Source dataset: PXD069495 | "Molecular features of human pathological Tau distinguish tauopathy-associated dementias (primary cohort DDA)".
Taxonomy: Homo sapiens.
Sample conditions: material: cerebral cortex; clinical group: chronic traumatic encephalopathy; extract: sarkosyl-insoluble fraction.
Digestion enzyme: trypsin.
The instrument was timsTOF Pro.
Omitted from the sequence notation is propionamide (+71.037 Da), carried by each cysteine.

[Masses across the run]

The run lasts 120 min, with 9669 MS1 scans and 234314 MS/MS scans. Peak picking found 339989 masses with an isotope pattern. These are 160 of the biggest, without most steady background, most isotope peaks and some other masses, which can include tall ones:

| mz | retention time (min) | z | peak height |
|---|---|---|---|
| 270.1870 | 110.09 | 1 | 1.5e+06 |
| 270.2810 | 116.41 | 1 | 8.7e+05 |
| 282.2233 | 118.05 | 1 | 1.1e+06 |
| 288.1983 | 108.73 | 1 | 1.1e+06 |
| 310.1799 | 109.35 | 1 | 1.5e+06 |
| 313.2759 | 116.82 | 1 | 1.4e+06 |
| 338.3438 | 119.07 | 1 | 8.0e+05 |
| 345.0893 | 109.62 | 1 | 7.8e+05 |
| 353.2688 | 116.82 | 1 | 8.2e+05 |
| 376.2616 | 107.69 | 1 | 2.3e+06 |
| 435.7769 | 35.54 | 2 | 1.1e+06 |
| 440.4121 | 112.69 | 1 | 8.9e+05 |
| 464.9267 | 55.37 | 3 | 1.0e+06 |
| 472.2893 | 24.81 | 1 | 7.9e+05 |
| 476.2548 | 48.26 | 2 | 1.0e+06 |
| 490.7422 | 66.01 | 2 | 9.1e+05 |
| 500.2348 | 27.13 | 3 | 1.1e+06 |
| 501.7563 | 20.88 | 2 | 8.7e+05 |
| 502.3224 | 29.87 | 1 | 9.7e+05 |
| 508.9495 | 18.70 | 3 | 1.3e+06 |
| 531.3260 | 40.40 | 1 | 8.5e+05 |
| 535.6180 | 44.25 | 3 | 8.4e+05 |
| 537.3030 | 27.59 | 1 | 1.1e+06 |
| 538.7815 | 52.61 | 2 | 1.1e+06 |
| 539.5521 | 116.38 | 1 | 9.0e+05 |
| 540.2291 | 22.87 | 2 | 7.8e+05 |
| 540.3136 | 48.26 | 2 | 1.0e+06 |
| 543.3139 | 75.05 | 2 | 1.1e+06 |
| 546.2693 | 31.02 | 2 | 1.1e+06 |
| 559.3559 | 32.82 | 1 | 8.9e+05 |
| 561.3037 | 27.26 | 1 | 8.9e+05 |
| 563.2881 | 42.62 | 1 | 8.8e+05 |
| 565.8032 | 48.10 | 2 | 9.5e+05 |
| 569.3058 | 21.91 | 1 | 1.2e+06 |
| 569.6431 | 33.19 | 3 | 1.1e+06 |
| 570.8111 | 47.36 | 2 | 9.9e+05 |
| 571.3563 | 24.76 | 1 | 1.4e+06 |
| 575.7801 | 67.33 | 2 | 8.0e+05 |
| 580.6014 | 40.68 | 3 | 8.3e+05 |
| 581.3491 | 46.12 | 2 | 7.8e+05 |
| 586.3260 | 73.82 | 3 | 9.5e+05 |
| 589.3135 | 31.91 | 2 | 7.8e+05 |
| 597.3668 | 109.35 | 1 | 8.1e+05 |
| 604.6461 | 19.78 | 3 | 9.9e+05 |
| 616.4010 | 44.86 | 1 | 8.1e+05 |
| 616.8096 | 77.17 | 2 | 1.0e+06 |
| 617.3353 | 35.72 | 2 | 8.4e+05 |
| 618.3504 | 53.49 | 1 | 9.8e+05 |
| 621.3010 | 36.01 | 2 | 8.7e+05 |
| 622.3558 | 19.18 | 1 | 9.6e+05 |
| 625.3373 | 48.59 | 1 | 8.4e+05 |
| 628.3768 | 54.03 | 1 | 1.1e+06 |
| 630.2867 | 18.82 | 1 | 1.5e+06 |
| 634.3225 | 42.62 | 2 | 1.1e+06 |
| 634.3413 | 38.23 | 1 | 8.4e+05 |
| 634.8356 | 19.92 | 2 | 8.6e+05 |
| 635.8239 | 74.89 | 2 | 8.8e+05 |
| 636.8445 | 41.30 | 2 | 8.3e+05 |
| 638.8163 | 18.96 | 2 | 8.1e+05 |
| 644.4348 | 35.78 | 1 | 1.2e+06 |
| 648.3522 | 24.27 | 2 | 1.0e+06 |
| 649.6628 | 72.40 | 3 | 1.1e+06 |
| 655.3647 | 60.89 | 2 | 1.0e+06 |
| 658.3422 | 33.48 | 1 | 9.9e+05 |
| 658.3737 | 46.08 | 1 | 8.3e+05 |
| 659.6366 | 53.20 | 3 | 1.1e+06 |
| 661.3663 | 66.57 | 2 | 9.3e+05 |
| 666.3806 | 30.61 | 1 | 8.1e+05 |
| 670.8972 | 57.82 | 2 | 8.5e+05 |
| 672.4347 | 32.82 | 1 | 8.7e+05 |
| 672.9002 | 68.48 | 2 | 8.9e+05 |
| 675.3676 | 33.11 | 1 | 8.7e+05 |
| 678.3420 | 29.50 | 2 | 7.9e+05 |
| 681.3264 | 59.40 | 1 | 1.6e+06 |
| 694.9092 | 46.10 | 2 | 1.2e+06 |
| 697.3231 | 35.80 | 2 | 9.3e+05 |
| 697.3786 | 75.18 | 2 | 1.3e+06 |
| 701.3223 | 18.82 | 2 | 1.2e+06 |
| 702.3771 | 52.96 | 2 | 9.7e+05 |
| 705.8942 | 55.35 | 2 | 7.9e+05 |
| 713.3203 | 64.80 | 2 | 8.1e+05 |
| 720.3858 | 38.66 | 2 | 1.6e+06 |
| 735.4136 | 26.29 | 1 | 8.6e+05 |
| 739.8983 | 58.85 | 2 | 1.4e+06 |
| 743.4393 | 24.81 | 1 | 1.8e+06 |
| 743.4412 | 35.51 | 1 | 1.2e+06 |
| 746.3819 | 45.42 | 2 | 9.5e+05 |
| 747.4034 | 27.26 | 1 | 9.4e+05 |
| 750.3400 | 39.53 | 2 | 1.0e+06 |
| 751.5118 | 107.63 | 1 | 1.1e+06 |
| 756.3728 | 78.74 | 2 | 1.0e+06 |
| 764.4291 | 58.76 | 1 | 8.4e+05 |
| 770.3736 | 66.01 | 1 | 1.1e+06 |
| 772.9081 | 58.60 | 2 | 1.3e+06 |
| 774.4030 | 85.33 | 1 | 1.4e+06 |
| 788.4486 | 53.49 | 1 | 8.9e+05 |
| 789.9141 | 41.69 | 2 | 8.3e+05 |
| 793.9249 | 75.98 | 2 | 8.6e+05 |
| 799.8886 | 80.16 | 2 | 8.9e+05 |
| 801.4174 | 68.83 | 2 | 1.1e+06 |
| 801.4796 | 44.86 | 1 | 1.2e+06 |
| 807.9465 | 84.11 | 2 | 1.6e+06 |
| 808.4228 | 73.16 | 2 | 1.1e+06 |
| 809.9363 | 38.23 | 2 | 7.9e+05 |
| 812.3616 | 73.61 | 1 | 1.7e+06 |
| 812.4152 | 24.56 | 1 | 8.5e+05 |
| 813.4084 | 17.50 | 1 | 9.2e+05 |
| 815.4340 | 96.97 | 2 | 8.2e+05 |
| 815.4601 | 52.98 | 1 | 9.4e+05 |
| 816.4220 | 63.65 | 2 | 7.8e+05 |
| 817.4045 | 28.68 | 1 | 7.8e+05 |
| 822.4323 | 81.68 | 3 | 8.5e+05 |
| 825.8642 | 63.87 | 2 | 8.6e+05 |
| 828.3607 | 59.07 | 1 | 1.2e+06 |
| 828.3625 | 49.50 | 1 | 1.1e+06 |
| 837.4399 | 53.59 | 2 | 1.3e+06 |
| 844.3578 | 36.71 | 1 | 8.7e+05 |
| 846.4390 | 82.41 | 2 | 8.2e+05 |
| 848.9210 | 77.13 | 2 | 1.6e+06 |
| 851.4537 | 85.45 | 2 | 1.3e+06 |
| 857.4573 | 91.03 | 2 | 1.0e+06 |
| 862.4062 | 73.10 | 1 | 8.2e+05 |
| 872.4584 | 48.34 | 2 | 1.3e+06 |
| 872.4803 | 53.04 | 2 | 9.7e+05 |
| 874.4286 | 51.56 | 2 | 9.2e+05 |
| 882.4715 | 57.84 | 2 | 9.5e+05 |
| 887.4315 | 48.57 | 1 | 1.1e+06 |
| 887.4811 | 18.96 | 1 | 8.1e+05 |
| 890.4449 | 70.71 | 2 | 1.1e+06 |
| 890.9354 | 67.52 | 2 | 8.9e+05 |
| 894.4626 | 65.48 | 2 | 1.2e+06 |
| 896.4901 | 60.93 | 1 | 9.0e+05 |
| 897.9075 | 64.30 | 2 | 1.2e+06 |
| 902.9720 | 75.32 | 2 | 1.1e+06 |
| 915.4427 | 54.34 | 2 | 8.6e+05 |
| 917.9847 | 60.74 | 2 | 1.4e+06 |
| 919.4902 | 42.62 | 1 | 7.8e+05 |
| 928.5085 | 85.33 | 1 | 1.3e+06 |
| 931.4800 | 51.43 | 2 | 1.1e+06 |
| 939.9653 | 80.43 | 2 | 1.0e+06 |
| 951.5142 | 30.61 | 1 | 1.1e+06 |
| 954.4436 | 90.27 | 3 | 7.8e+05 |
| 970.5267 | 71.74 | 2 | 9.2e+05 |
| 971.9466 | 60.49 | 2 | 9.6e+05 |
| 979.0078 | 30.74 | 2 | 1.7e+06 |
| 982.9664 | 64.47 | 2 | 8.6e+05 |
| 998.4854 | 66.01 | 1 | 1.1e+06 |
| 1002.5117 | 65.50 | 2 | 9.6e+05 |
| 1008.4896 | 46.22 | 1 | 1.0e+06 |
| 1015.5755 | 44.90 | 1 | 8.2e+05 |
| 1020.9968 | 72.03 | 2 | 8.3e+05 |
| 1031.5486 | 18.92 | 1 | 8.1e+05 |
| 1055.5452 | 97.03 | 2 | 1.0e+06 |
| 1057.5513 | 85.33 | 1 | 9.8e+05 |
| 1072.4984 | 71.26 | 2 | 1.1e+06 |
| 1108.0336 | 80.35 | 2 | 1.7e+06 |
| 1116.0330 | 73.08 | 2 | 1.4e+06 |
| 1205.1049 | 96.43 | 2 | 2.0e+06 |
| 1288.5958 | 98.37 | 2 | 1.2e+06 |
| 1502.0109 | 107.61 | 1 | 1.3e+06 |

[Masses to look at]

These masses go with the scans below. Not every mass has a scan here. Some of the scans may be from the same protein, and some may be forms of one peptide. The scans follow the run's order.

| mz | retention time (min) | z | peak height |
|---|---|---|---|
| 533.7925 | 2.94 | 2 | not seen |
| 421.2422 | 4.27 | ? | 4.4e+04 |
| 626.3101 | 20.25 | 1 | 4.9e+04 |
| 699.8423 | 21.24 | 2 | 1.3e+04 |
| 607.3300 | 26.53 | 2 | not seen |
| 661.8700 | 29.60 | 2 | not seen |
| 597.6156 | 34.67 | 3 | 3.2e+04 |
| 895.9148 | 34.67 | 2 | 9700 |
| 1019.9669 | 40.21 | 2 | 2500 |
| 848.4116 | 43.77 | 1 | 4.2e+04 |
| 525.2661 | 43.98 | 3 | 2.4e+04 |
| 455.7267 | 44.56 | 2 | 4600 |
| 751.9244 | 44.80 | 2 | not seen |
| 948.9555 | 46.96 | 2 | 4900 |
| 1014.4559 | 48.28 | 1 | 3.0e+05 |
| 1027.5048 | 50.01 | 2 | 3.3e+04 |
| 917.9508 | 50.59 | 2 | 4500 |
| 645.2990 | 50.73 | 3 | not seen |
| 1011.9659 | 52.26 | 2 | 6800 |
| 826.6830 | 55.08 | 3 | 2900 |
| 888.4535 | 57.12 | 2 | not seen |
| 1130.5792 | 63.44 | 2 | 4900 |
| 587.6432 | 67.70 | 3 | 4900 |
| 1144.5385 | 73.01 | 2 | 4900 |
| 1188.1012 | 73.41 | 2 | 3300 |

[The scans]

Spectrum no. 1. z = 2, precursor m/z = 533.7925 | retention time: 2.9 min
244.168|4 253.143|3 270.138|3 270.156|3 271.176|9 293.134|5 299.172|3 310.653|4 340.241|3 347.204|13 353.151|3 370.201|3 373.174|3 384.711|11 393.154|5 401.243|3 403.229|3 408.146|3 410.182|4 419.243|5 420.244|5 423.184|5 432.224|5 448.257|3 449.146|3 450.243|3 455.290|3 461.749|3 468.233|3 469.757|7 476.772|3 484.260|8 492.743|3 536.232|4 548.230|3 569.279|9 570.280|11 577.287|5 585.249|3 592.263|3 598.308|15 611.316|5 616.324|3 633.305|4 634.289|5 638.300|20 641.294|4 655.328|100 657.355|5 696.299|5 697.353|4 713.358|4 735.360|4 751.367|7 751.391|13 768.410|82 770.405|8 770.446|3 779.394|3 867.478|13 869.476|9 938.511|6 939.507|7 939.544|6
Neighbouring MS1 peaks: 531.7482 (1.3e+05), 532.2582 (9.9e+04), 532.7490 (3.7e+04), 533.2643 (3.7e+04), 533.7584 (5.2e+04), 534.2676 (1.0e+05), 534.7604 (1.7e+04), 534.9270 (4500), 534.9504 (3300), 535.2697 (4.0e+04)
Potential peptides:
* GAAVLGNHTAR 99%
Protein: FK506-binding protein 15 (FKBP15, Q5T1M5)
Peak identities: 347.204 = y3, 484.260 = y4, 598.308 = y5, 655.328 = y6, 768.410 = y7, 384.711 = y7++, 867.478 = y8, 938.511 = y9, 469.757 = y9++, 299.172 = b4, 638.300 = y6-NH3, 751.391 = y7-NH3, 271.176 = a4, 939.507 = y9 iso1

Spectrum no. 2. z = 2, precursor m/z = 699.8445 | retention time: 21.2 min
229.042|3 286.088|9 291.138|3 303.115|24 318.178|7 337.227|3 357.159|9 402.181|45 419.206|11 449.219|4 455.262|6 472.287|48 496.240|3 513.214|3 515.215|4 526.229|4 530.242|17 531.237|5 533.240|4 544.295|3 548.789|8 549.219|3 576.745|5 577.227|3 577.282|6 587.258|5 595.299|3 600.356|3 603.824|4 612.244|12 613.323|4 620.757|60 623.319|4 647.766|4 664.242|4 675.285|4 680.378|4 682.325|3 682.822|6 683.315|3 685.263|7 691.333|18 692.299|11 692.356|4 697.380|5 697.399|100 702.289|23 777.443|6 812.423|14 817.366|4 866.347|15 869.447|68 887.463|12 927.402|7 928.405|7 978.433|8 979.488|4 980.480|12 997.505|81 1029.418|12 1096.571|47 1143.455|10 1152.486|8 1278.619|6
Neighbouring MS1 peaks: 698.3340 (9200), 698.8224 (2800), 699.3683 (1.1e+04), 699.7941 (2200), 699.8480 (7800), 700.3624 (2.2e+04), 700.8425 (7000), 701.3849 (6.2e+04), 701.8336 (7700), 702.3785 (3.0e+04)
Potential peptides:
* CQVQGDPQPTVR 99%
Protein: Roundabout homolog 2 (ROBO2, Q9HCK4)
Peak identities: 472.287 = y4, 600.356 = y5, 697.399 = y6, 812.423 = y7, 869.447 = y8, 997.505 = y9, 1096.571 = y10, 548.789 = y10++, 303.115 = b2, 402.181 = b3, 530.242 = b4, 587.258 = b5, 702.289 = b6, 927.402 = b8, 455.262 = y4-NH3, 680.378 = y6-NH3, 979.488 = y9-H2O, 980.480 = y9-NH3, 603.824 = y11-H2O++, 286.088 = b2-NH3, 513.214 = b4-NH3, 685.263 = b6-NH3, 691.333 = parent-NH3++, 928.405 = b8 iso1

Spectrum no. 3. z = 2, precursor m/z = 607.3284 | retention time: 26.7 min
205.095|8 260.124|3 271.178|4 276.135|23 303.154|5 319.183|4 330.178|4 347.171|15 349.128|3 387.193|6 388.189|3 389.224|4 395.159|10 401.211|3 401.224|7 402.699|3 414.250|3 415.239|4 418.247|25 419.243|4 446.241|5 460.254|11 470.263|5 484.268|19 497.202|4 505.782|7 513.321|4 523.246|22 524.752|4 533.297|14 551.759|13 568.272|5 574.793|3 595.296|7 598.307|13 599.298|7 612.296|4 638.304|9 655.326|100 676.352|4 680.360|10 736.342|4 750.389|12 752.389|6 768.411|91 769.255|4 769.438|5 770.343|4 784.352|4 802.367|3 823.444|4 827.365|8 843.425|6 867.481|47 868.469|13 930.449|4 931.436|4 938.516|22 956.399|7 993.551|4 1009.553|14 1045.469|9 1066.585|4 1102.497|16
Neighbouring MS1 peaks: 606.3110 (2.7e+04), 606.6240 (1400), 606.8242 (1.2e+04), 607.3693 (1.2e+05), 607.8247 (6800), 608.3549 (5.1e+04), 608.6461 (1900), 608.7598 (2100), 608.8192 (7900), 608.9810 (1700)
Compared with scan 1, this peptide measures about 147.07 Da heavier. The peaks in common include that scan's y4, y5, y6, y7, y8 and y9. Moved by the same mass: scan 1's b4 to 446.241 (b5 here).
Potential peptides:
* FGAAVLGNHTAR 99%
Protein: FK506-binding protein 15 (FKBP15, Q5T1M5)
Peak identities: 484.268 = y4, 598.307 = y5, 655.326 = y6, 768.411 = y7, 867.481 = y8, 938.516 = y9, 1009.553 = y10, 1066.585 = y11, 205.095 = b2, 276.135 = b3, 347.171 = b4, 446.241 = b5, 330.178 = y3-NH3, 638.304 = y6-NH3, 418.247 = a5

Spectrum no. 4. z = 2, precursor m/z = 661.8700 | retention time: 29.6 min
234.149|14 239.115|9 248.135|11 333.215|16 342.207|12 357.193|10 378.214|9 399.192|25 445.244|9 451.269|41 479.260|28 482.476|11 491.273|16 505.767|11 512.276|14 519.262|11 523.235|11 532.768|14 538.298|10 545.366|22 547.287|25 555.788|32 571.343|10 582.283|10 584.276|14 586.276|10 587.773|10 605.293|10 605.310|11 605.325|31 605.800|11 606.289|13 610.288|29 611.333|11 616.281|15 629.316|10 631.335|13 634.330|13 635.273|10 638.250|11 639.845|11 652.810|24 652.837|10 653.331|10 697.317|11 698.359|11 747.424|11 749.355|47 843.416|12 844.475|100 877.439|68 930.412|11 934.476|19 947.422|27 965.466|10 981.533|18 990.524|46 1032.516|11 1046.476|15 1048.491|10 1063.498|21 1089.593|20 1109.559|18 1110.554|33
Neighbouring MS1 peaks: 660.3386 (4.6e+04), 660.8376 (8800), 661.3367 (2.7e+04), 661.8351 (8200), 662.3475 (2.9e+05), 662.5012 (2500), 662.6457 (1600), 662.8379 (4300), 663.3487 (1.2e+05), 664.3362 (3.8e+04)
Potential peptides:
* IVEHPSDVIVSK 99%
Protein: Roundabout homolog 2 (ROBO2, Q9HCK4)
Peak identities: 234.149 = y2, 333.215 = y3, 545.366 = y5, 747.424 = y7, 844.475 = y8, 981.533 = y9, 491.273 = y9++, 555.788 = y10++, 605.325 = y11++, 342.207 = b3, 479.260 = b4, 877.439 = b8, 990.524 = b9, 1089.593 = b10, 547.287 = y10-NH3++, 451.269 = a4

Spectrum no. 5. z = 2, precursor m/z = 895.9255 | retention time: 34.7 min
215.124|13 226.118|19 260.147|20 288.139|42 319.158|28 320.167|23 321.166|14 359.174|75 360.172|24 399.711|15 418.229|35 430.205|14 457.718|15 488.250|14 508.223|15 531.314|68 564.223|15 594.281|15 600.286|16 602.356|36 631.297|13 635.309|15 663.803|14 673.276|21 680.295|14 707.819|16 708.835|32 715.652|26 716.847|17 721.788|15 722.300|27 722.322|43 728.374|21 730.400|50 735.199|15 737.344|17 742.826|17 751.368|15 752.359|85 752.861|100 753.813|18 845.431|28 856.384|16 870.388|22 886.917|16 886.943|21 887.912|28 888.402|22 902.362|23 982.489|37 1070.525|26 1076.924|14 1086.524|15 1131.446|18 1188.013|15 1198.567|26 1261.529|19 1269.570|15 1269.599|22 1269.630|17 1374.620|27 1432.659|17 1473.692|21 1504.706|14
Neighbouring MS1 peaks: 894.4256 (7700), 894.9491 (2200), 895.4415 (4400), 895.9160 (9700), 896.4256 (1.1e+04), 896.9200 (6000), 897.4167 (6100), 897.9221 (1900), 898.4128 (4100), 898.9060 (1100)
Potential peptides:
* CIAYAESHDQALVGDK 99%
Protein: 1,4-alpha-glucan-branching enzyme (GBE1, Q04446)
Peak identities: 319.158 = y3, 418.229 = y4, 531.314 = y5, 602.356 = y6, 730.400 = y7, 845.431 = y8, 982.489 = y9, 1198.567 = y11, 1269.599 = y12, 635.309 = y12++, 1432.659 = y13, 716.847 = y13++, 752.359 = y14++, 288.139 = b2, 359.174 = b3, 722.322 = b6, 260.147 = a2, 886.917 = parent-H2O++, 752.861 = y14++ iso1

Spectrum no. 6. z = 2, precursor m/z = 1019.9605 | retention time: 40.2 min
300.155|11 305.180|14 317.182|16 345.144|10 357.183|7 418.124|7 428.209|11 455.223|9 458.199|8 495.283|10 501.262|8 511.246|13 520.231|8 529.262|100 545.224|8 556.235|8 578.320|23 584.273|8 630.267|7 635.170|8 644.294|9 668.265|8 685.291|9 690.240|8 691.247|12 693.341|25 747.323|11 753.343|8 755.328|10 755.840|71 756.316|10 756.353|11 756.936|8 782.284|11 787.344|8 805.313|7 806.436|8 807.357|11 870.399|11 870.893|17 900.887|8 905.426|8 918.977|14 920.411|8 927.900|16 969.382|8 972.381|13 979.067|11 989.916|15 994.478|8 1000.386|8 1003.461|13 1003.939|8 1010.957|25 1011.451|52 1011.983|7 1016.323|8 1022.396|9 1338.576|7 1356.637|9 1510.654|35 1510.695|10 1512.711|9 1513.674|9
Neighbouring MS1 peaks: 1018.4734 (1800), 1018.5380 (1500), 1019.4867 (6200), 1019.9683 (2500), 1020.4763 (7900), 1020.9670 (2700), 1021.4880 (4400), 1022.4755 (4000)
Potential peptides:
* ALDQTPGSSM[+15.9949]DNLDSSVTGK 90%
Protein: Roundabout homolog 2 (ROBO2, Q9HCK4)
Peak identities: 305.180 = y3, 578.320 = y6, 693.341 = y7, 806.436 = y8, 1510.654 = y15, 755.840 = y15++, 870.399 = y17++, 927.900 = y18++, 300.155 = b3, 428.209 = b4, 529.262 = b5, 1338.576 = y13-H2O, 747.323 = y15-NH3++, 511.246 = b5-H2O, 753.343 = b8-NH3, 501.262 = a5, 1010.957 = parent-H2O++, 1011.451 = parent-NH3++, 870.893 = y17++ iso1

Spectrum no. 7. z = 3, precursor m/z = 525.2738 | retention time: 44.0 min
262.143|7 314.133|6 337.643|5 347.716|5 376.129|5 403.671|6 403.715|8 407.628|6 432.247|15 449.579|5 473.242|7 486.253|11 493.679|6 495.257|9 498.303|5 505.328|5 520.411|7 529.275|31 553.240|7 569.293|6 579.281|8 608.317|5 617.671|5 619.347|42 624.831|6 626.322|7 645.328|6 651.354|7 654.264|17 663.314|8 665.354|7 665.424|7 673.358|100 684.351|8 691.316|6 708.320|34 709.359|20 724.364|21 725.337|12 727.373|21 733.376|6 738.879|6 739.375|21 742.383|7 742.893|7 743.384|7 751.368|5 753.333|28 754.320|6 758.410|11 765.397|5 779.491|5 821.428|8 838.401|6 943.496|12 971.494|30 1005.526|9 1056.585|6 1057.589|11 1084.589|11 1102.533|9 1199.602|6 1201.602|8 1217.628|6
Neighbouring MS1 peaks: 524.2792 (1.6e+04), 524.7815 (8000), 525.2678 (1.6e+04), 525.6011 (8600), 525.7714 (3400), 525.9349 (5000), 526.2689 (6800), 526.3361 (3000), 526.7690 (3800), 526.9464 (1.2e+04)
Potential peptides:
* PMPSRPSTTPFIDK 99%
Protein: Microtubule-associated protein 4 (MAP4, P27816)
Peak identities: 262.143 = y2, 619.347 = y5, 821.428 = y7, 1005.526 = y9, 624.831 = y11++, 673.358 = y12++, 738.879 = y13++, 569.293 = b5, 1199.602 = b11, 473.242 = internal PFID, 626.322 = internal PSRPST

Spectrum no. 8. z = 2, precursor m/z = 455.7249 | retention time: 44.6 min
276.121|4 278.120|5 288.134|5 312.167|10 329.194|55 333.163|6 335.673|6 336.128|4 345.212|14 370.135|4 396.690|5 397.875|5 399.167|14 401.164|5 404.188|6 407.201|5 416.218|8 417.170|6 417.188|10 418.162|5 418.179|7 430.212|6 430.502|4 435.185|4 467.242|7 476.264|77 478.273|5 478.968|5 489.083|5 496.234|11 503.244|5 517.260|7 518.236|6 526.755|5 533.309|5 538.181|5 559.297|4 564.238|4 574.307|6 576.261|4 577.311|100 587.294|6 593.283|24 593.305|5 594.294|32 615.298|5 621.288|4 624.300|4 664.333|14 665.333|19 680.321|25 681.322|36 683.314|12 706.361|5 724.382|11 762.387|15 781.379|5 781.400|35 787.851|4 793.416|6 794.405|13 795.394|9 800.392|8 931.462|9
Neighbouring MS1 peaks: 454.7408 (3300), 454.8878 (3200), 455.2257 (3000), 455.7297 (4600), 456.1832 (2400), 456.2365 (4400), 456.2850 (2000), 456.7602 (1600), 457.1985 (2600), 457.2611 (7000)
Potential peptides:
* EGFTFPGR 99%
Protein: Roundabout homolog 2 (ROBO2, Q9HCK4)
Peak identities: 329.194 = y3, 476.264 = y4, 577.311 = y5, 724.382 = y6, 781.400 = y7, 435.185 = b4, 312.167 = y3-NH3, 559.297 = y5-H2O

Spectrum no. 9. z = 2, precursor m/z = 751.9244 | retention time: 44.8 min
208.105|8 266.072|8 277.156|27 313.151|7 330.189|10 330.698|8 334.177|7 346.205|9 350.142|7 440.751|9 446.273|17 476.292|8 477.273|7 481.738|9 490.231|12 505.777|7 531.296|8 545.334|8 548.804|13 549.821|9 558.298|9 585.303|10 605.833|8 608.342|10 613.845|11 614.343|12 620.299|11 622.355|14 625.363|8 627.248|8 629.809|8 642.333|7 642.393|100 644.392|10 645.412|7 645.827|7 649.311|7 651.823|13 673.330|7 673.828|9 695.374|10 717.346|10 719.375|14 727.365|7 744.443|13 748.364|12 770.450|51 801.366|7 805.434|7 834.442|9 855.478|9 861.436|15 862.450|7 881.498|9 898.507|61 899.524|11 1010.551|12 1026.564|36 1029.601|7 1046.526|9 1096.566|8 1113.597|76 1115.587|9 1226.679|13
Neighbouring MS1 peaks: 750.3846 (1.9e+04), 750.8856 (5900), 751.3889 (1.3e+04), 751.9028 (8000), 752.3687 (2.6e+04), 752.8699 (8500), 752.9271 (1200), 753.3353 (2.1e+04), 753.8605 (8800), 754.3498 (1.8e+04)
Potential peptides:
* LYISQQQPVTVAR 99%
Protein: FK506-binding protein 15 (FKBP15, Q5T1M5)
Peak identities: 446.273 = y4, 545.334 = y5, 642.393 = y6, 770.450 = y7, 898.507 = y8, 1026.564 = y9, 1113.597 = y10, 1226.679 = y11, 613.845 = y11++, 695.374 = y12++, 277.156 = b2, 477.273 = b4, 861.436 = b7, 625.363 = y6-NH3, 440.751 = y8-H2O++, 1096.566 = y10-NH3, 614.343 = y11++ iso1

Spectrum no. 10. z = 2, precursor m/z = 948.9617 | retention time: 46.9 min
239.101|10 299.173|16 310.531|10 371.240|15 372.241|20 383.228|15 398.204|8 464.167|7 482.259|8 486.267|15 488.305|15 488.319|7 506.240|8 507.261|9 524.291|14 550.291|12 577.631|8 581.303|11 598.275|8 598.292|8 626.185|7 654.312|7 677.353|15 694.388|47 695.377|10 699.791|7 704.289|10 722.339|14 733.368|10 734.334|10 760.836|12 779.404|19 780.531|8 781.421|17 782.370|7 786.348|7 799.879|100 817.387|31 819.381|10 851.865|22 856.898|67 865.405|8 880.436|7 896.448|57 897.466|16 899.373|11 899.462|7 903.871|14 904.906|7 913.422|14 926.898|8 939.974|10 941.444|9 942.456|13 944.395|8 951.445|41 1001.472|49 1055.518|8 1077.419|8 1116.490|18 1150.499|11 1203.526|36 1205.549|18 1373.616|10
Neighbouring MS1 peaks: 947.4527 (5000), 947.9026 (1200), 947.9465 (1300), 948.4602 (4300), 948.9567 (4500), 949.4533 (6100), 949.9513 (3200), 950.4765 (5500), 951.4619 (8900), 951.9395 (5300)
Potential peptides:
* AINPQGLSDPSPM[+15.9949]SDPVR 99%
Protein: Roundabout homolog 2 (ROBO2, Q9HCK4)
Peak identities: 371.240 = y3, 486.267 = y4, 817.387 = y7, 1001.472 = y9, 1116.490 = y10, 1203.526 = y11, 799.879 = y15++, 856.898 = y16++, 299.173 = b3, 581.303 = b6, 694.388 = b7, 781.421 = b8, 896.448 = b9, 507.261 = b5-NH3

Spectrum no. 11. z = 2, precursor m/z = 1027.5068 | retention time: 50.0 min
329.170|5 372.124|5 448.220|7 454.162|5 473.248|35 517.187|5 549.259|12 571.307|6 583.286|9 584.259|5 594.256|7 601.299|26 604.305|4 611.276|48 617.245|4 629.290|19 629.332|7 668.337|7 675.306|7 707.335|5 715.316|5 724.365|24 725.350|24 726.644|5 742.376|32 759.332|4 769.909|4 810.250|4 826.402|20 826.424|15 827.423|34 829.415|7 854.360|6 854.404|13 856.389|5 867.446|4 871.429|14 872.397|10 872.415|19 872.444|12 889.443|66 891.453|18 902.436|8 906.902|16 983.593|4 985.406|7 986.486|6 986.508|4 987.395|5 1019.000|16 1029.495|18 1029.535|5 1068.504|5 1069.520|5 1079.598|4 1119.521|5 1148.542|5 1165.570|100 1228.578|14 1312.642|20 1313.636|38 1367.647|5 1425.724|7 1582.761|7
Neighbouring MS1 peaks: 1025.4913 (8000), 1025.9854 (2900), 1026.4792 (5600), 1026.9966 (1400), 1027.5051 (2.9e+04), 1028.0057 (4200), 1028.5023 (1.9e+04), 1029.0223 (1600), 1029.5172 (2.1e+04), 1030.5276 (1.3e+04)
Potential peptides:
* EGSQNLLFPNQPQQPNSR 90%
Protein: Roundabout homolog 2 (ROBO2, Q9HCK4)
Peak identities: 473.248 = y4, 601.299 = y5, 826.424 = y7, 1068.504 = y9, 1165.570 = y10, 583.286 = y10++, 1312.642 = y11, 1425.724 = y12, 769.909 = y13++, 629.290 = b6, 742.376 = b7, 889.443 = b8, 986.486 = b9, 1228.578 = b11, 1148.542 = y10-NH3, 611.276 = b6-H2O, 724.365 = b7-H2O, 725.350 = b7-NH3, 871.429 = b8-H2O, 872.415 = b8-NH3, 1019.000 = parent-NH3++

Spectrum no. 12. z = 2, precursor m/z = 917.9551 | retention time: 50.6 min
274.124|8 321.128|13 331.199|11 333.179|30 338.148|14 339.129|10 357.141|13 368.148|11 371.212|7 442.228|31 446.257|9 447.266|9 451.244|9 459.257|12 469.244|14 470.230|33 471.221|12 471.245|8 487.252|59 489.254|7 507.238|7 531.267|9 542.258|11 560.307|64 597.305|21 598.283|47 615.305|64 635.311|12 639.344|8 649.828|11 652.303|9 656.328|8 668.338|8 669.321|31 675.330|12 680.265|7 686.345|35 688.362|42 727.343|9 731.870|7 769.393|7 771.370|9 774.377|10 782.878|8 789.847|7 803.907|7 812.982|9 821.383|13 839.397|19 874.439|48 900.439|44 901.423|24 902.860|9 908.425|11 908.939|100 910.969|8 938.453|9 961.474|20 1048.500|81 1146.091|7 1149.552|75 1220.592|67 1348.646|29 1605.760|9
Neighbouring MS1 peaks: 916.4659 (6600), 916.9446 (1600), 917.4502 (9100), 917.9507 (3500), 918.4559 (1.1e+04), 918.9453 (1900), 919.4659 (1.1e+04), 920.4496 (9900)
Potential peptides:
* QTSGLQATSSWQNLDAK 99%
Protein: Roundabout homolog 2 (ROBO2, Q9HCK4)
Peak identities: 333.179 = y3, 446.257 = y4, 560.307 = y5, 688.362 = y6, 1048.500 = y9, 1149.552 = y10, 1220.592 = y11, 1348.646 = y12, 1605.760 = y15, 487.252 = b5, 615.305 = b6, 686.345 = b7, 874.439 = b9, 961.474 = b10, 357.141 = b4-NH3, 469.244 = b5-H2O, 470.230 = b5-NH3, 597.305 = b6-H2O, 598.283 = b6-NH3, 668.338 = b7-H2O, 669.321 = b7-NH3, 769.393 = b8-H2O, 459.257 = a5, 908.939 = parent-H2O++, 471.221 = internal QNLD

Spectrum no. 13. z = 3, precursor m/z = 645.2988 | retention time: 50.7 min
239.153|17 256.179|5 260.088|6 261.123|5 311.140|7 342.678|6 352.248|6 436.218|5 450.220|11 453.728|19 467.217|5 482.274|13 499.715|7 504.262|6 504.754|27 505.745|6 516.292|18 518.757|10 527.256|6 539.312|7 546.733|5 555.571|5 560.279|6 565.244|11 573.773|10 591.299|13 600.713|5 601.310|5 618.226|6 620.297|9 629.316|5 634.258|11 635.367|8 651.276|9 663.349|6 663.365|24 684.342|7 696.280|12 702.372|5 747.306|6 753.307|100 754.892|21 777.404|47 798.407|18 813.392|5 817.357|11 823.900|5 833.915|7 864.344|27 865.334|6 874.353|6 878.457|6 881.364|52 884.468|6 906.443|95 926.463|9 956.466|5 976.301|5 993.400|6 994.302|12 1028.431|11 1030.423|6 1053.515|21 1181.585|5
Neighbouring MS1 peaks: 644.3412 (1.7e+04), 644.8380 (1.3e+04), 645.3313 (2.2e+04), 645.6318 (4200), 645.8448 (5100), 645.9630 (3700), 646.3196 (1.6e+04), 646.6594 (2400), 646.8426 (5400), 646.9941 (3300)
Potential peptides:
* VRPYFNEFQGMDSESK 99%
Protein: Roundabout homolog 2 (ROBO2, Q9HCK4)
Peak identities: 450.220 = y4, 565.244 = y5, 696.280 = y6, 753.307 = y7, 881.364 = y8, 1028.431 = y9, 256.179 = b2, 516.292 = b4, 663.365 = b5, 777.404 = b6, 906.443 = b7, 453.728 = b7++, 1053.515 = b8, 527.256 = b8++, 1181.585 = b9, 591.299 = b9++, 864.344 = y8-NH3, 239.153 = b2-NH3, 518.757 = b8-NH3++, 635.367 = a5, 878.457 = a7, 261.123 = internal PY, 311.140 = internal YF, 651.276 = internal PYFNE

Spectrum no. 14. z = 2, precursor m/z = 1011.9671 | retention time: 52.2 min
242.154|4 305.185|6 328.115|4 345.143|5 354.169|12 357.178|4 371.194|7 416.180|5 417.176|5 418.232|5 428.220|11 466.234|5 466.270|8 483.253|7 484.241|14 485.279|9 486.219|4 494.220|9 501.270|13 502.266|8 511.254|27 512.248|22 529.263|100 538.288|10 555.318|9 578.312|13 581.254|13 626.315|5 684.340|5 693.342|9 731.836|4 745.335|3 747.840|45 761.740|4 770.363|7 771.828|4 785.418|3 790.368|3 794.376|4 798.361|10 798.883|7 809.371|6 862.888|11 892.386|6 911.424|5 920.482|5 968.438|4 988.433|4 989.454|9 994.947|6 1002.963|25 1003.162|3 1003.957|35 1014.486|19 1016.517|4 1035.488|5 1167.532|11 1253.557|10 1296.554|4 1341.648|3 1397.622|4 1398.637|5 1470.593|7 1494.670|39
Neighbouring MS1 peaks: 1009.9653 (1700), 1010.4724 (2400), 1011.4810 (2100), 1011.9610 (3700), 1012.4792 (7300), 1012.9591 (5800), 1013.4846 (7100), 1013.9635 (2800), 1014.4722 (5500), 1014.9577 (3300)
Relative to scan 6, this peptide measures about 15.99 Da lighter. Shared peaks include that scan's b5, y3, y6 and y7. Shifted by that mass, divided by the ion's charge: scan 6's y15 to 1494.670, y15++ to 747.840.
Potential peptides:
* ALDQTPGSSMDNLDSSVTGK 90%
Protein: Roundabout homolog 2 (ROBO2, Q9HCK4)
Peak identities: 305.185 = y3, 578.312 = y6, 693.342 = y7, 920.482 = y9, 1035.488 = y10, 1253.557 = y12, 1397.622 = y14, 1494.670 = y15, 747.840 = y15++, 798.361 = y16++, 428.220 = b4, 529.263 = b5, 626.315 = b6, 770.363 = b8, 988.433 = b10, 511.254 = b5-H2O, 501.270 = a5, 1002.963 = parent-H2O++, 345.143 = internal DQT, 357.178 = internal LDQ, 1398.637 = y14 iso1

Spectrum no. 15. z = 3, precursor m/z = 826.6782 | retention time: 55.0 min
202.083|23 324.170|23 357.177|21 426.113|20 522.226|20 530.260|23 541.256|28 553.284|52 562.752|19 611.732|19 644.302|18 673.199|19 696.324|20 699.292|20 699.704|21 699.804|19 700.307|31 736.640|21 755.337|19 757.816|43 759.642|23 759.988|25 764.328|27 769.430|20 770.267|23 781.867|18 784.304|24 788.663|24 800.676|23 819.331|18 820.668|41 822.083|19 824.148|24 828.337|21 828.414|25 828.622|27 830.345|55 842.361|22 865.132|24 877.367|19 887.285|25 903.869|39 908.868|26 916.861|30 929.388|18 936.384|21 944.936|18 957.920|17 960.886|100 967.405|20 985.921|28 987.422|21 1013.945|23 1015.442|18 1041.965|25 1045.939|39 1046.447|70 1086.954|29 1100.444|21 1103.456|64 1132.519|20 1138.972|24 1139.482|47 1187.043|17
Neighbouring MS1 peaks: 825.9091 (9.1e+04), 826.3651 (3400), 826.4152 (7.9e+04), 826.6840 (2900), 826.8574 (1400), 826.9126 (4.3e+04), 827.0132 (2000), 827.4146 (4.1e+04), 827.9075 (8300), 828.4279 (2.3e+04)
Potential peptides:
* NSADGLNM[+15.9949]FDGTDSCYFHSGPR 90%
Protein: 1,4-alpha-glucan-branching enzyme (GBE1, Q04446)
Peak identities: 553.284 = y5, 562.752 = y9++, 699.292 = y12++, 830.345 = y14++, 903.869 = y15++, 960.886 = y16++, 1045.939 = y18++, 1103.456 = y19++, 1138.972 = y20++, 788.663 = y21+++, 202.083 = b2, 819.331 = b8, 1013.945 = y18-CH4SO++, 755.337 = b8-CH4SO, 820.668 = parent-H2O+++, 357.177 = internal ADGL, 1046.447 = y18++ iso1, 1139.482 = y20++ iso1

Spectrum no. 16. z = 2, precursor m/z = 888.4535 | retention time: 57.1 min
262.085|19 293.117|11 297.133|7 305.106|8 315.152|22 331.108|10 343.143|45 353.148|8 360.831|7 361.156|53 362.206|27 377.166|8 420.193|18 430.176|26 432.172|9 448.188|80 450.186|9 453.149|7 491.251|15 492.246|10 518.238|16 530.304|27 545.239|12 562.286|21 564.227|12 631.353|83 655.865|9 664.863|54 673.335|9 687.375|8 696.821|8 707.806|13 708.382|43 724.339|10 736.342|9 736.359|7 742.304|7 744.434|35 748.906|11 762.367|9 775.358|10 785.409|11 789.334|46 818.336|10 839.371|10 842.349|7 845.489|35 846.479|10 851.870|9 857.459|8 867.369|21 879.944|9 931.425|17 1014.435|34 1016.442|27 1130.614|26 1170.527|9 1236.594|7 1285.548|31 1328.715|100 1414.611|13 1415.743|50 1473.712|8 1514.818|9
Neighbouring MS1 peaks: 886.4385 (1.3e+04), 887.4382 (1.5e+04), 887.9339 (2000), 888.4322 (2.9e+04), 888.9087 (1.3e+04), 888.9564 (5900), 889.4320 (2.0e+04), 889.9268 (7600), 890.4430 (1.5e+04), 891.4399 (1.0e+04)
Potential peptides:
* CSVSPTGDLTITNIQR 99%
Protein: Roundabout homolog 2 (ROBO2, Q9HCK4)
Peak identities: 530.304 = y4, 631.353 = y5, 744.434 = y6, 845.489 = y7, 1130.614 = y10, 1328.715 = y12, 664.863 = y12++, 1415.743 = y13, 708.382 = y13++, 1514.818 = y14, 262.085 = b2, 361.156 = b3, 448.188 = b4, 545.239 = b5, 818.336 = b8, 931.425 = b9, 1473.712 = b14, 655.865 = y12-H2O++, 748.906 = y14-H2O++, 343.143 = b3-H2O, 430.176 = b4-H2O, 420.193 = a4, 879.944 = parent-NH3++
Further peaks fit a co-eluting peptide: VVYENGVFMCAEGTGK (2+), giving 362.206 = b3, 491.251 = b4, 562.286 = y6, 867.369 = y8, 1014.435 = y9, 1170.527 = y11

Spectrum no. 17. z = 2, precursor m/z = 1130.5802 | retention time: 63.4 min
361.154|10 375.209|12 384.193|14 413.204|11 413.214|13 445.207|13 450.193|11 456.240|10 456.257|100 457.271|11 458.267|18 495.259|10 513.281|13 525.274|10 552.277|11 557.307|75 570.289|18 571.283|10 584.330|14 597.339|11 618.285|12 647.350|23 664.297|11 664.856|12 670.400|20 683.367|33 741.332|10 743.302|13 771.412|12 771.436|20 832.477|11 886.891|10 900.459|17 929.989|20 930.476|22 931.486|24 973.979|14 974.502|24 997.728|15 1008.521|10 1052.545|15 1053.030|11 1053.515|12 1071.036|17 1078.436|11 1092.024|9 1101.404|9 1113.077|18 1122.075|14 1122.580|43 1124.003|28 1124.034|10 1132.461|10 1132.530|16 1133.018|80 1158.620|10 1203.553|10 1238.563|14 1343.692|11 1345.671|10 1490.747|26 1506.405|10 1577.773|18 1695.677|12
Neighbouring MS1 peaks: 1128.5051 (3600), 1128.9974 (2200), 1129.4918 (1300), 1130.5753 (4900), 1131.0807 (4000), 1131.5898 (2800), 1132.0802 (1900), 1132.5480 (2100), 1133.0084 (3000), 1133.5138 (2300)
Potential peptides:
* GVASSPAISFGQQSTATLTPSPR 99%
Protein: Roundabout homolog 2 (ROBO2, Q9HCK4)
Peak identities: 456.257 = y4, 557.307 = y5, 670.400 = y6, 771.436 = y7, 1158.620 = y11, 1343.692 = y13, 1490.747 = y14, 1577.773 = y15, 929.989 = y18++, 1052.545 = y21++, 570.289 = b7, 683.367 = b8, 974.502 = b11, 1008.521 = y20-NH3++, 384.193 = b5-H2O, 552.277 = b7-H2O, 1122.075 = parent-NH3++, 445.207 = internal QQST

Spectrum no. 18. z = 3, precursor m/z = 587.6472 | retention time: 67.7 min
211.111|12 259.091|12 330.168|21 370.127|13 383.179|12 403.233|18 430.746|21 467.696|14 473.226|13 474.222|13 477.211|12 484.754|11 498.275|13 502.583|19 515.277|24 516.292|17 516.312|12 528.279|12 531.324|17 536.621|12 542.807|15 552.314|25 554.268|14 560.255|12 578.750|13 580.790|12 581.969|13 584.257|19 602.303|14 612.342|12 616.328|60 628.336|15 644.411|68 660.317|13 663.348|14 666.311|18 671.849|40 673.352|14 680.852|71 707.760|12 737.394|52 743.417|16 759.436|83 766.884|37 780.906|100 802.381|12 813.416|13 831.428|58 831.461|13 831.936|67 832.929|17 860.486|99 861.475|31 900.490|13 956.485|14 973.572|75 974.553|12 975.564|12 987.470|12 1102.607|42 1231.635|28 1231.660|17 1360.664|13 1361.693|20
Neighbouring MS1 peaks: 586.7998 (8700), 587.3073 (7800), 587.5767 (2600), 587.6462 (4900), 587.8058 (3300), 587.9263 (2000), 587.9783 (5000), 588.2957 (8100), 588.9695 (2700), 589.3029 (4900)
Potential peptides:
* VTSLEEELTDLRVEK 99%
Protein: FK506-binding protein 15 (FKBP15, Q5T1M5)
Peak identities: 531.324 = y4, 644.411 = y5, 759.436 = y6, 860.486 = y7, 430.746 = y7++, 973.572 = y8, 1102.607 = y9, 1231.660 = y10, 616.328 = y10++, 680.852 = y11++, 737.394 = y12++, 780.906 = y13++, 831.428 = y14++, 542.807 = y9-H2O++, 671.849 = y11-H2O++, 581.969 = parent-NH3+++, 259.091 = internal EE, 330.168 = internal SLE, 473.226 = internal EELT, 831.936 = y14++ iso1

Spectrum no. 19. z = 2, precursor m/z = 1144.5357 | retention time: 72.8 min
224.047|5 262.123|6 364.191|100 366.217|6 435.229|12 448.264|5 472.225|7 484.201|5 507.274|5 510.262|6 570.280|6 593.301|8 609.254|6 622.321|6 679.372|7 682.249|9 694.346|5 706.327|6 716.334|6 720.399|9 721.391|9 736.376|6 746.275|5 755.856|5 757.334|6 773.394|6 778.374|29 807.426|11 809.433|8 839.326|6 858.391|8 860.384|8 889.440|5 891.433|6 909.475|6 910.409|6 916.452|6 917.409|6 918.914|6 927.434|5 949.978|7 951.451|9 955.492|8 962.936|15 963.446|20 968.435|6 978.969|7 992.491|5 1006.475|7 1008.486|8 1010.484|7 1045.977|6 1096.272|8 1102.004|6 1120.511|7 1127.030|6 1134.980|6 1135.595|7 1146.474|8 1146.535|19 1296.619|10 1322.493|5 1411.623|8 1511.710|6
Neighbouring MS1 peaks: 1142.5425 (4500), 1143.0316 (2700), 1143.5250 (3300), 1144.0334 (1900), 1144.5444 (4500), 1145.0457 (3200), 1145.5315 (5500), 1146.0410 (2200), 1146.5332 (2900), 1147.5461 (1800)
Potential peptides:
* GISEDSHLESLQDVGQSAAPTF 90%
Protein: Microtubule-associated protein 4 (MAP4, P27816)
Peak identities: 364.191 = y3, 435.229 = y4, 593.301 = y6, 778.374 = y8, 1120.511 = y11, 951.451 = y18++, 968.435 = b9, 1296.619 = b12, 1411.623 = b13, 706.327 = b13++, 755.856 = b14++, 927.434 = b18++, 962.936 = b19++, 484.201 = b5-H2O, 918.914 = b18-NH3++, 963.446 = b19++ iso1

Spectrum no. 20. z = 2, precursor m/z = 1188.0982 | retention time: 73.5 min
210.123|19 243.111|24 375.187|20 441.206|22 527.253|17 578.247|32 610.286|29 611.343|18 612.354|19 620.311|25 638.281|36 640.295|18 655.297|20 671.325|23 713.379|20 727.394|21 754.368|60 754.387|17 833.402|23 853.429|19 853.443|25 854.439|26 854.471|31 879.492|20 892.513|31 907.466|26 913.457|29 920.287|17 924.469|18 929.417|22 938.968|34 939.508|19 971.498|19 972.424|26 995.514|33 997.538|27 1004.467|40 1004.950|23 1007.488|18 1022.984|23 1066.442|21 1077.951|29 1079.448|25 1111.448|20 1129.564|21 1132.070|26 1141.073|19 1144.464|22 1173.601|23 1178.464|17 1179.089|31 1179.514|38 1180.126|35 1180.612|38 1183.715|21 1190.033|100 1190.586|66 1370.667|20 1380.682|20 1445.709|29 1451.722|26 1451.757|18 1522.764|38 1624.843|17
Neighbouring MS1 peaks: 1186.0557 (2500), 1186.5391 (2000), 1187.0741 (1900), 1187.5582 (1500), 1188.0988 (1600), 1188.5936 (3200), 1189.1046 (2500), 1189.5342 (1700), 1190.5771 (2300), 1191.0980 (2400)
Potential peptides:
* QNPTDVVVAAGEPAILECQPPR 90%
Protein: Roundabout homolog 2 (ROBO2, Q9HCK4)
Peak identities: 671.325 = y5, 913.457 = y7, 1380.682 = y12, 1451.722 = y13, 1522.764 = y14, 243.111 = b2, 441.206 = b4, 655.297 = b6, 754.368 = b7, 853.443 = b8, 924.469 = b9, 995.514 = b10, 638.281 = b6-NH3, 907.466 = b9-NH3, 1445.709 = b15-NH3, 1179.089 = parent-H2O++, 854.439 = b8 iso1

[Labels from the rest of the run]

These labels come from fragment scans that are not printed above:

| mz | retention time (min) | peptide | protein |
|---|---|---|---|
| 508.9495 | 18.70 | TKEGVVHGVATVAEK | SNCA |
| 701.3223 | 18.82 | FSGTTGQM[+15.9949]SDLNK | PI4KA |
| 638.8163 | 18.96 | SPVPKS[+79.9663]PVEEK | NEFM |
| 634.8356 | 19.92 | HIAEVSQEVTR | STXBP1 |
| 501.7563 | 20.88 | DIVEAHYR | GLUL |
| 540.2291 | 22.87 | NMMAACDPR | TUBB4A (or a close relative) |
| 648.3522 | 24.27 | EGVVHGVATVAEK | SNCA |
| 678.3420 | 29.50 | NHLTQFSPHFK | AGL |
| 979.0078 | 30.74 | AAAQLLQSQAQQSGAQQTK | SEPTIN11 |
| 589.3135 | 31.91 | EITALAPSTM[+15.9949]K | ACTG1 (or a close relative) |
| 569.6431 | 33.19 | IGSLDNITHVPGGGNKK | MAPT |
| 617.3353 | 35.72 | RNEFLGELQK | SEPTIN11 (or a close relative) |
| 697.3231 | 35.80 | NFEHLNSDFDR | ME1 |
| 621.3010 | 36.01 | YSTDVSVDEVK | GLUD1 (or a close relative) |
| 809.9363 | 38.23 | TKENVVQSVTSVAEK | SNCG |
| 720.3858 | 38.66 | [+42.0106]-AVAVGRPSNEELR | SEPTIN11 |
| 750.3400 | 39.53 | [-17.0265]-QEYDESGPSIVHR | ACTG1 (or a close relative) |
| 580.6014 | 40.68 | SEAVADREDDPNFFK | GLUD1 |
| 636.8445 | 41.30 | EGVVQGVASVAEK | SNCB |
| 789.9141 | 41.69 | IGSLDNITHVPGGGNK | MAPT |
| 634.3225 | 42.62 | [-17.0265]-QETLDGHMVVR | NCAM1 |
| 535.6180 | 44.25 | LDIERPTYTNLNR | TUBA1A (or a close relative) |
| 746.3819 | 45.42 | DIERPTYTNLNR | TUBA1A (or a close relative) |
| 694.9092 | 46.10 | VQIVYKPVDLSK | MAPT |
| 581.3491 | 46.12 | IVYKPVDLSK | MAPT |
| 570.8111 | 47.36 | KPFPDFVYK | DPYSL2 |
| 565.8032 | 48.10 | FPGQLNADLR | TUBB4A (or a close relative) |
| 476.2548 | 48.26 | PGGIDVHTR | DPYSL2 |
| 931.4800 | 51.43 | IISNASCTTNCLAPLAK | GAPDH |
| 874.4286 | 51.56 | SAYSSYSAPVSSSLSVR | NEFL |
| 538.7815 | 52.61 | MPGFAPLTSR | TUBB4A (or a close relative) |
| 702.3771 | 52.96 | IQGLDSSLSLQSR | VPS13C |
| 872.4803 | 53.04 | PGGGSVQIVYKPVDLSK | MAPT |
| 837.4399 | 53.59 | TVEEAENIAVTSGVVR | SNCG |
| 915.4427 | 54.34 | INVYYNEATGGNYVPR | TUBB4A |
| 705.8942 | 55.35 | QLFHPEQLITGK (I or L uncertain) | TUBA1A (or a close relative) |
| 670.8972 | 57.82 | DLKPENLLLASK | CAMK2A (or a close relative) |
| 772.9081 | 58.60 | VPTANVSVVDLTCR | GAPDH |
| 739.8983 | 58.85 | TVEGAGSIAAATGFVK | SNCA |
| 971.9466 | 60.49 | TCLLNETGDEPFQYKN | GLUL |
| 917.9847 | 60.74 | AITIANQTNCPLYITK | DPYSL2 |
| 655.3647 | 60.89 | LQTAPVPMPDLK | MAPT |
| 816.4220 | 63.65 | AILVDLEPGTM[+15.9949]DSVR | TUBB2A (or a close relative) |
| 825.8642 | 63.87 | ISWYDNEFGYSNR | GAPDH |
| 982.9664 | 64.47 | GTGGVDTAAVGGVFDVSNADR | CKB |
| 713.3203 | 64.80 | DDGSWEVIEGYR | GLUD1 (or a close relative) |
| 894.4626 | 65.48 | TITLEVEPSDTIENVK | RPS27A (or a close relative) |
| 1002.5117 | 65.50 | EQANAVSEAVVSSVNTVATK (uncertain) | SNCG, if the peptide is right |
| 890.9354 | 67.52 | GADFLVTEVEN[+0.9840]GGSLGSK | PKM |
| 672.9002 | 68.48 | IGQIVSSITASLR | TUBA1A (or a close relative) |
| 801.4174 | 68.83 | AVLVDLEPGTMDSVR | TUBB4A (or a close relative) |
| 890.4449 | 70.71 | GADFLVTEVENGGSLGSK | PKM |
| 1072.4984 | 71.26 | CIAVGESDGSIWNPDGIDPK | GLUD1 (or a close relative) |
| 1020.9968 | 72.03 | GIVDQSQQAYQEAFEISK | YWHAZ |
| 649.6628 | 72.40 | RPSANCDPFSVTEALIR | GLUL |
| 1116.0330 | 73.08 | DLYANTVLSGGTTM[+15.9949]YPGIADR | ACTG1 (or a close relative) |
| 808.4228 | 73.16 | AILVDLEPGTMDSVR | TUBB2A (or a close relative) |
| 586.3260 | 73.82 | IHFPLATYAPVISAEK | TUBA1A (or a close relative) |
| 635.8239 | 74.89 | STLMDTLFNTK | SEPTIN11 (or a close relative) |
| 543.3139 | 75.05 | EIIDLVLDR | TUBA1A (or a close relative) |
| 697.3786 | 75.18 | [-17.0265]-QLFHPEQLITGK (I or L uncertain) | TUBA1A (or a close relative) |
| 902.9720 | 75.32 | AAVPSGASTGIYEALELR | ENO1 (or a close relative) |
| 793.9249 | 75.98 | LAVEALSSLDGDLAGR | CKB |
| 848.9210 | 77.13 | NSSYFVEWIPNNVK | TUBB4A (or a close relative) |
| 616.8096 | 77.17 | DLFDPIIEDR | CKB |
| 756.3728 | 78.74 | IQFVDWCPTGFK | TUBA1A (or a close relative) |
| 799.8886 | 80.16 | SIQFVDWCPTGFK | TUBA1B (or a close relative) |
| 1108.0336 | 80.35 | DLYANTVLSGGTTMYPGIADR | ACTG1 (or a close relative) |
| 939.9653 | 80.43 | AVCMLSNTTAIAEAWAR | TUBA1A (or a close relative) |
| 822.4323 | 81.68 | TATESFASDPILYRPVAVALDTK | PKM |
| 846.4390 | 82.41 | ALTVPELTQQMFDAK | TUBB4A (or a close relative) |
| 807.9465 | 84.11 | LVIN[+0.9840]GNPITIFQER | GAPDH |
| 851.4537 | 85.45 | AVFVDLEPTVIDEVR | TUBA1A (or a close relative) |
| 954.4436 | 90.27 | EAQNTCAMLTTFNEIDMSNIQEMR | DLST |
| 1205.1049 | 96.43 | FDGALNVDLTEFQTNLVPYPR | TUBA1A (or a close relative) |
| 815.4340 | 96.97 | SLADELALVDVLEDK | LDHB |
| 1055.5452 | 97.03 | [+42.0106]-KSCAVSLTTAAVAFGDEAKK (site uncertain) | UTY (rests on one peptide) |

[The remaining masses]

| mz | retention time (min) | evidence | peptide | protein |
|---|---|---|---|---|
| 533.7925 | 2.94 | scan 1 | GAAVLGNHTAR | FKBP15 |
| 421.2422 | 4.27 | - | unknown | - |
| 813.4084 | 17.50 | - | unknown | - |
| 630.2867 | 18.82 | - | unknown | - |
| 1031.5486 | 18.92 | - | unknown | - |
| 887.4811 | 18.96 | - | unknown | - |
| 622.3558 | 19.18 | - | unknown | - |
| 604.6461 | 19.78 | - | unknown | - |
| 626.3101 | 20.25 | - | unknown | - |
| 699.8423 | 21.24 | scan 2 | CQVQGDPQPTVR | ROBO2 |
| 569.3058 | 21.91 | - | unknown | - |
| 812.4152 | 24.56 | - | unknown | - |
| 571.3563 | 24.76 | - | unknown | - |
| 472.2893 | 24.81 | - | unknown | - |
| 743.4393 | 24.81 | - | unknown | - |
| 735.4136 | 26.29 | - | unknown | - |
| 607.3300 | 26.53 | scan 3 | FGAAVLGNHTAR | FKBP15 |
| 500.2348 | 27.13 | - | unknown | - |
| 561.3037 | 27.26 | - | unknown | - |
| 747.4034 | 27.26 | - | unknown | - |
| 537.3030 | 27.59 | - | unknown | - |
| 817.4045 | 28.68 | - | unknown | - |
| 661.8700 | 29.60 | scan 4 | IVEHPSDVIVSK | ROBO2 |
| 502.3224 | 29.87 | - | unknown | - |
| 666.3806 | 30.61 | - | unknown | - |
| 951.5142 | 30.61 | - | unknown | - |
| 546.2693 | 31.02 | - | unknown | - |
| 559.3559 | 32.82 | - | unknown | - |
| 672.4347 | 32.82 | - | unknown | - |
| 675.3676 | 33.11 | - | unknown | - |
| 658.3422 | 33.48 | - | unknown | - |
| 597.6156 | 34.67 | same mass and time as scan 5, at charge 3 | CIAYAESHDQALVGDK | GBE1 |
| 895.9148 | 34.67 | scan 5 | CIAYAESHDQALVGDK | GBE1 |
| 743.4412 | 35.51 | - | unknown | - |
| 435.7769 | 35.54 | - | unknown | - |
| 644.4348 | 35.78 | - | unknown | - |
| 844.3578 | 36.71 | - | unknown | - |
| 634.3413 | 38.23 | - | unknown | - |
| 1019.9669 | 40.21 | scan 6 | ALDQTPGSSM[+15.9949]DNLDSSVTGK | ROBO2 |
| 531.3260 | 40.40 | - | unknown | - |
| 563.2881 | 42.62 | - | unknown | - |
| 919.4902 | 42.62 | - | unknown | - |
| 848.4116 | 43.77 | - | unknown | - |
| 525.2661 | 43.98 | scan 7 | PMPSRPSTTPFIDK | MAP4 |
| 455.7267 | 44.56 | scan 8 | EGFTFPGR | ROBO2 |
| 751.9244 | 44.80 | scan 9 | LYISQQQPVTVAR | FKBP15 |
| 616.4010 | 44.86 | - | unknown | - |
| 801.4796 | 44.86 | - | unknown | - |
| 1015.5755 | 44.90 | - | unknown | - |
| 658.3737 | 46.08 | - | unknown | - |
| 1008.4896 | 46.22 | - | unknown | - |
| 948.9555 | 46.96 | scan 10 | AINPQGLSDPSPM[+15.9949]SDPVR | ROBO2 |
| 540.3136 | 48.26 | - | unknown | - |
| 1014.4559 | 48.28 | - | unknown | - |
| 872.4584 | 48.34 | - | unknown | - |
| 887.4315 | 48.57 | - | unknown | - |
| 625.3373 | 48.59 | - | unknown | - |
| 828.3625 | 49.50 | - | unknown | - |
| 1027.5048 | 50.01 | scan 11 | EGSQNLLFPNQPQQPNSR | ROBO2 |
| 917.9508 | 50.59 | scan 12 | QTSGLQATSSWQNLDAK | ROBO2 |
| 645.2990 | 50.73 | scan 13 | VRPYFNEFQGMDSESK | ROBO2 |
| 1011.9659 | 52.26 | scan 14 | ALDQTPGSSMDNLDSSVTGK | ROBO2 |
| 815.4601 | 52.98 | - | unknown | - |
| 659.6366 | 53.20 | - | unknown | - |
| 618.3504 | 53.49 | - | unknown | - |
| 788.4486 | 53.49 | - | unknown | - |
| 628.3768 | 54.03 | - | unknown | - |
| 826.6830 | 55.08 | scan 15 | NSADGLNM[+15.9949]FDGTDSCYFHSGPR | GBE1 |
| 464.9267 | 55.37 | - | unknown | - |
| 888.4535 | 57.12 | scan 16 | CSVSPTGDLTITNIQR | ROBO2 |
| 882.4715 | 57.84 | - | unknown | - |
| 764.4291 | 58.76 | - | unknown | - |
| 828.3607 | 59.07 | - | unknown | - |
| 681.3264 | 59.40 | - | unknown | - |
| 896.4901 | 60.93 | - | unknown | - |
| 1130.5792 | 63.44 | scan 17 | GVASSPAISFGQQSTATLTPSPR | ROBO2 |
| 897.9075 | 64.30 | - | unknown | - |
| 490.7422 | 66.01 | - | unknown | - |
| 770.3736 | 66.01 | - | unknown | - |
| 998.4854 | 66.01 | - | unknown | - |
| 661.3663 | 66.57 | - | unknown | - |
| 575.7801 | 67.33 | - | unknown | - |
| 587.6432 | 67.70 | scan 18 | VTSLEEELTDLRVEK | FKBP15 |
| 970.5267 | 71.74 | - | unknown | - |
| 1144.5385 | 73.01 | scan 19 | GISEDSHLESLQDVGQSAAPTF | MAP4 |
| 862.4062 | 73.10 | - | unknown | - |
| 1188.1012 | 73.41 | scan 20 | QNPTDVVVAAGEPAILECQPPR | ROBO2 |
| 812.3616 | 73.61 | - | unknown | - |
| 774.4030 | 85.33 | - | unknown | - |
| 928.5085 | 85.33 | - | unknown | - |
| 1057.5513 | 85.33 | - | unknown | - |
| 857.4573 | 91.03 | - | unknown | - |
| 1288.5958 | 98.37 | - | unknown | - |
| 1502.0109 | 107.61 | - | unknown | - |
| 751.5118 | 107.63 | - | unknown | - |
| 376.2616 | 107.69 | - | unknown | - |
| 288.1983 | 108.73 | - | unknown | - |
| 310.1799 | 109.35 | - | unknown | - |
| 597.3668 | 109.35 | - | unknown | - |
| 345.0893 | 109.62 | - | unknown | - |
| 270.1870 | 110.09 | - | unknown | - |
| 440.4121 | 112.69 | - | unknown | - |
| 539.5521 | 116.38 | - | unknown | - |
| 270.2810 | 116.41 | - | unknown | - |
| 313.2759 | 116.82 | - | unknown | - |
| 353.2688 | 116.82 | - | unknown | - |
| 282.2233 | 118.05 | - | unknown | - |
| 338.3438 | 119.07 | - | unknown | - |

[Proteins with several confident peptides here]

- Scans 1, 3, 9 and 18: 4 peptides of FK506-binding protein 15 (FKBP15, Q5T1M5). These scans cover residues 96-107, 113-125 and 722-736 of its 1219 residues.
- Scans 2, 4, 6, 8, 10, 11, 12, 13, 14, 16, 17 and 20: 11 peptides of Roundabout homolog 2 (ROBO2, Q9HCK4). These scans cover residues 33-44, 137-158, 246-257, 350-383, 454-461, 597-614, 674-690, 712-727, 1136-1158 and 1236-1255 of its 1378 residues.
- Scans 5 and 15: 2 peptides of 1,4-alpha-glucan-branching enzyme (GBE1, Q04446). These scans cover residues 295-316 and 473-488 of its 702 residues.
- Scans 7 and 19: 2 peptides of Microtubule-associated protein 4 (MAP4, P27816). These scans cover residues 600-621 and 893-906 of its 1152 residues.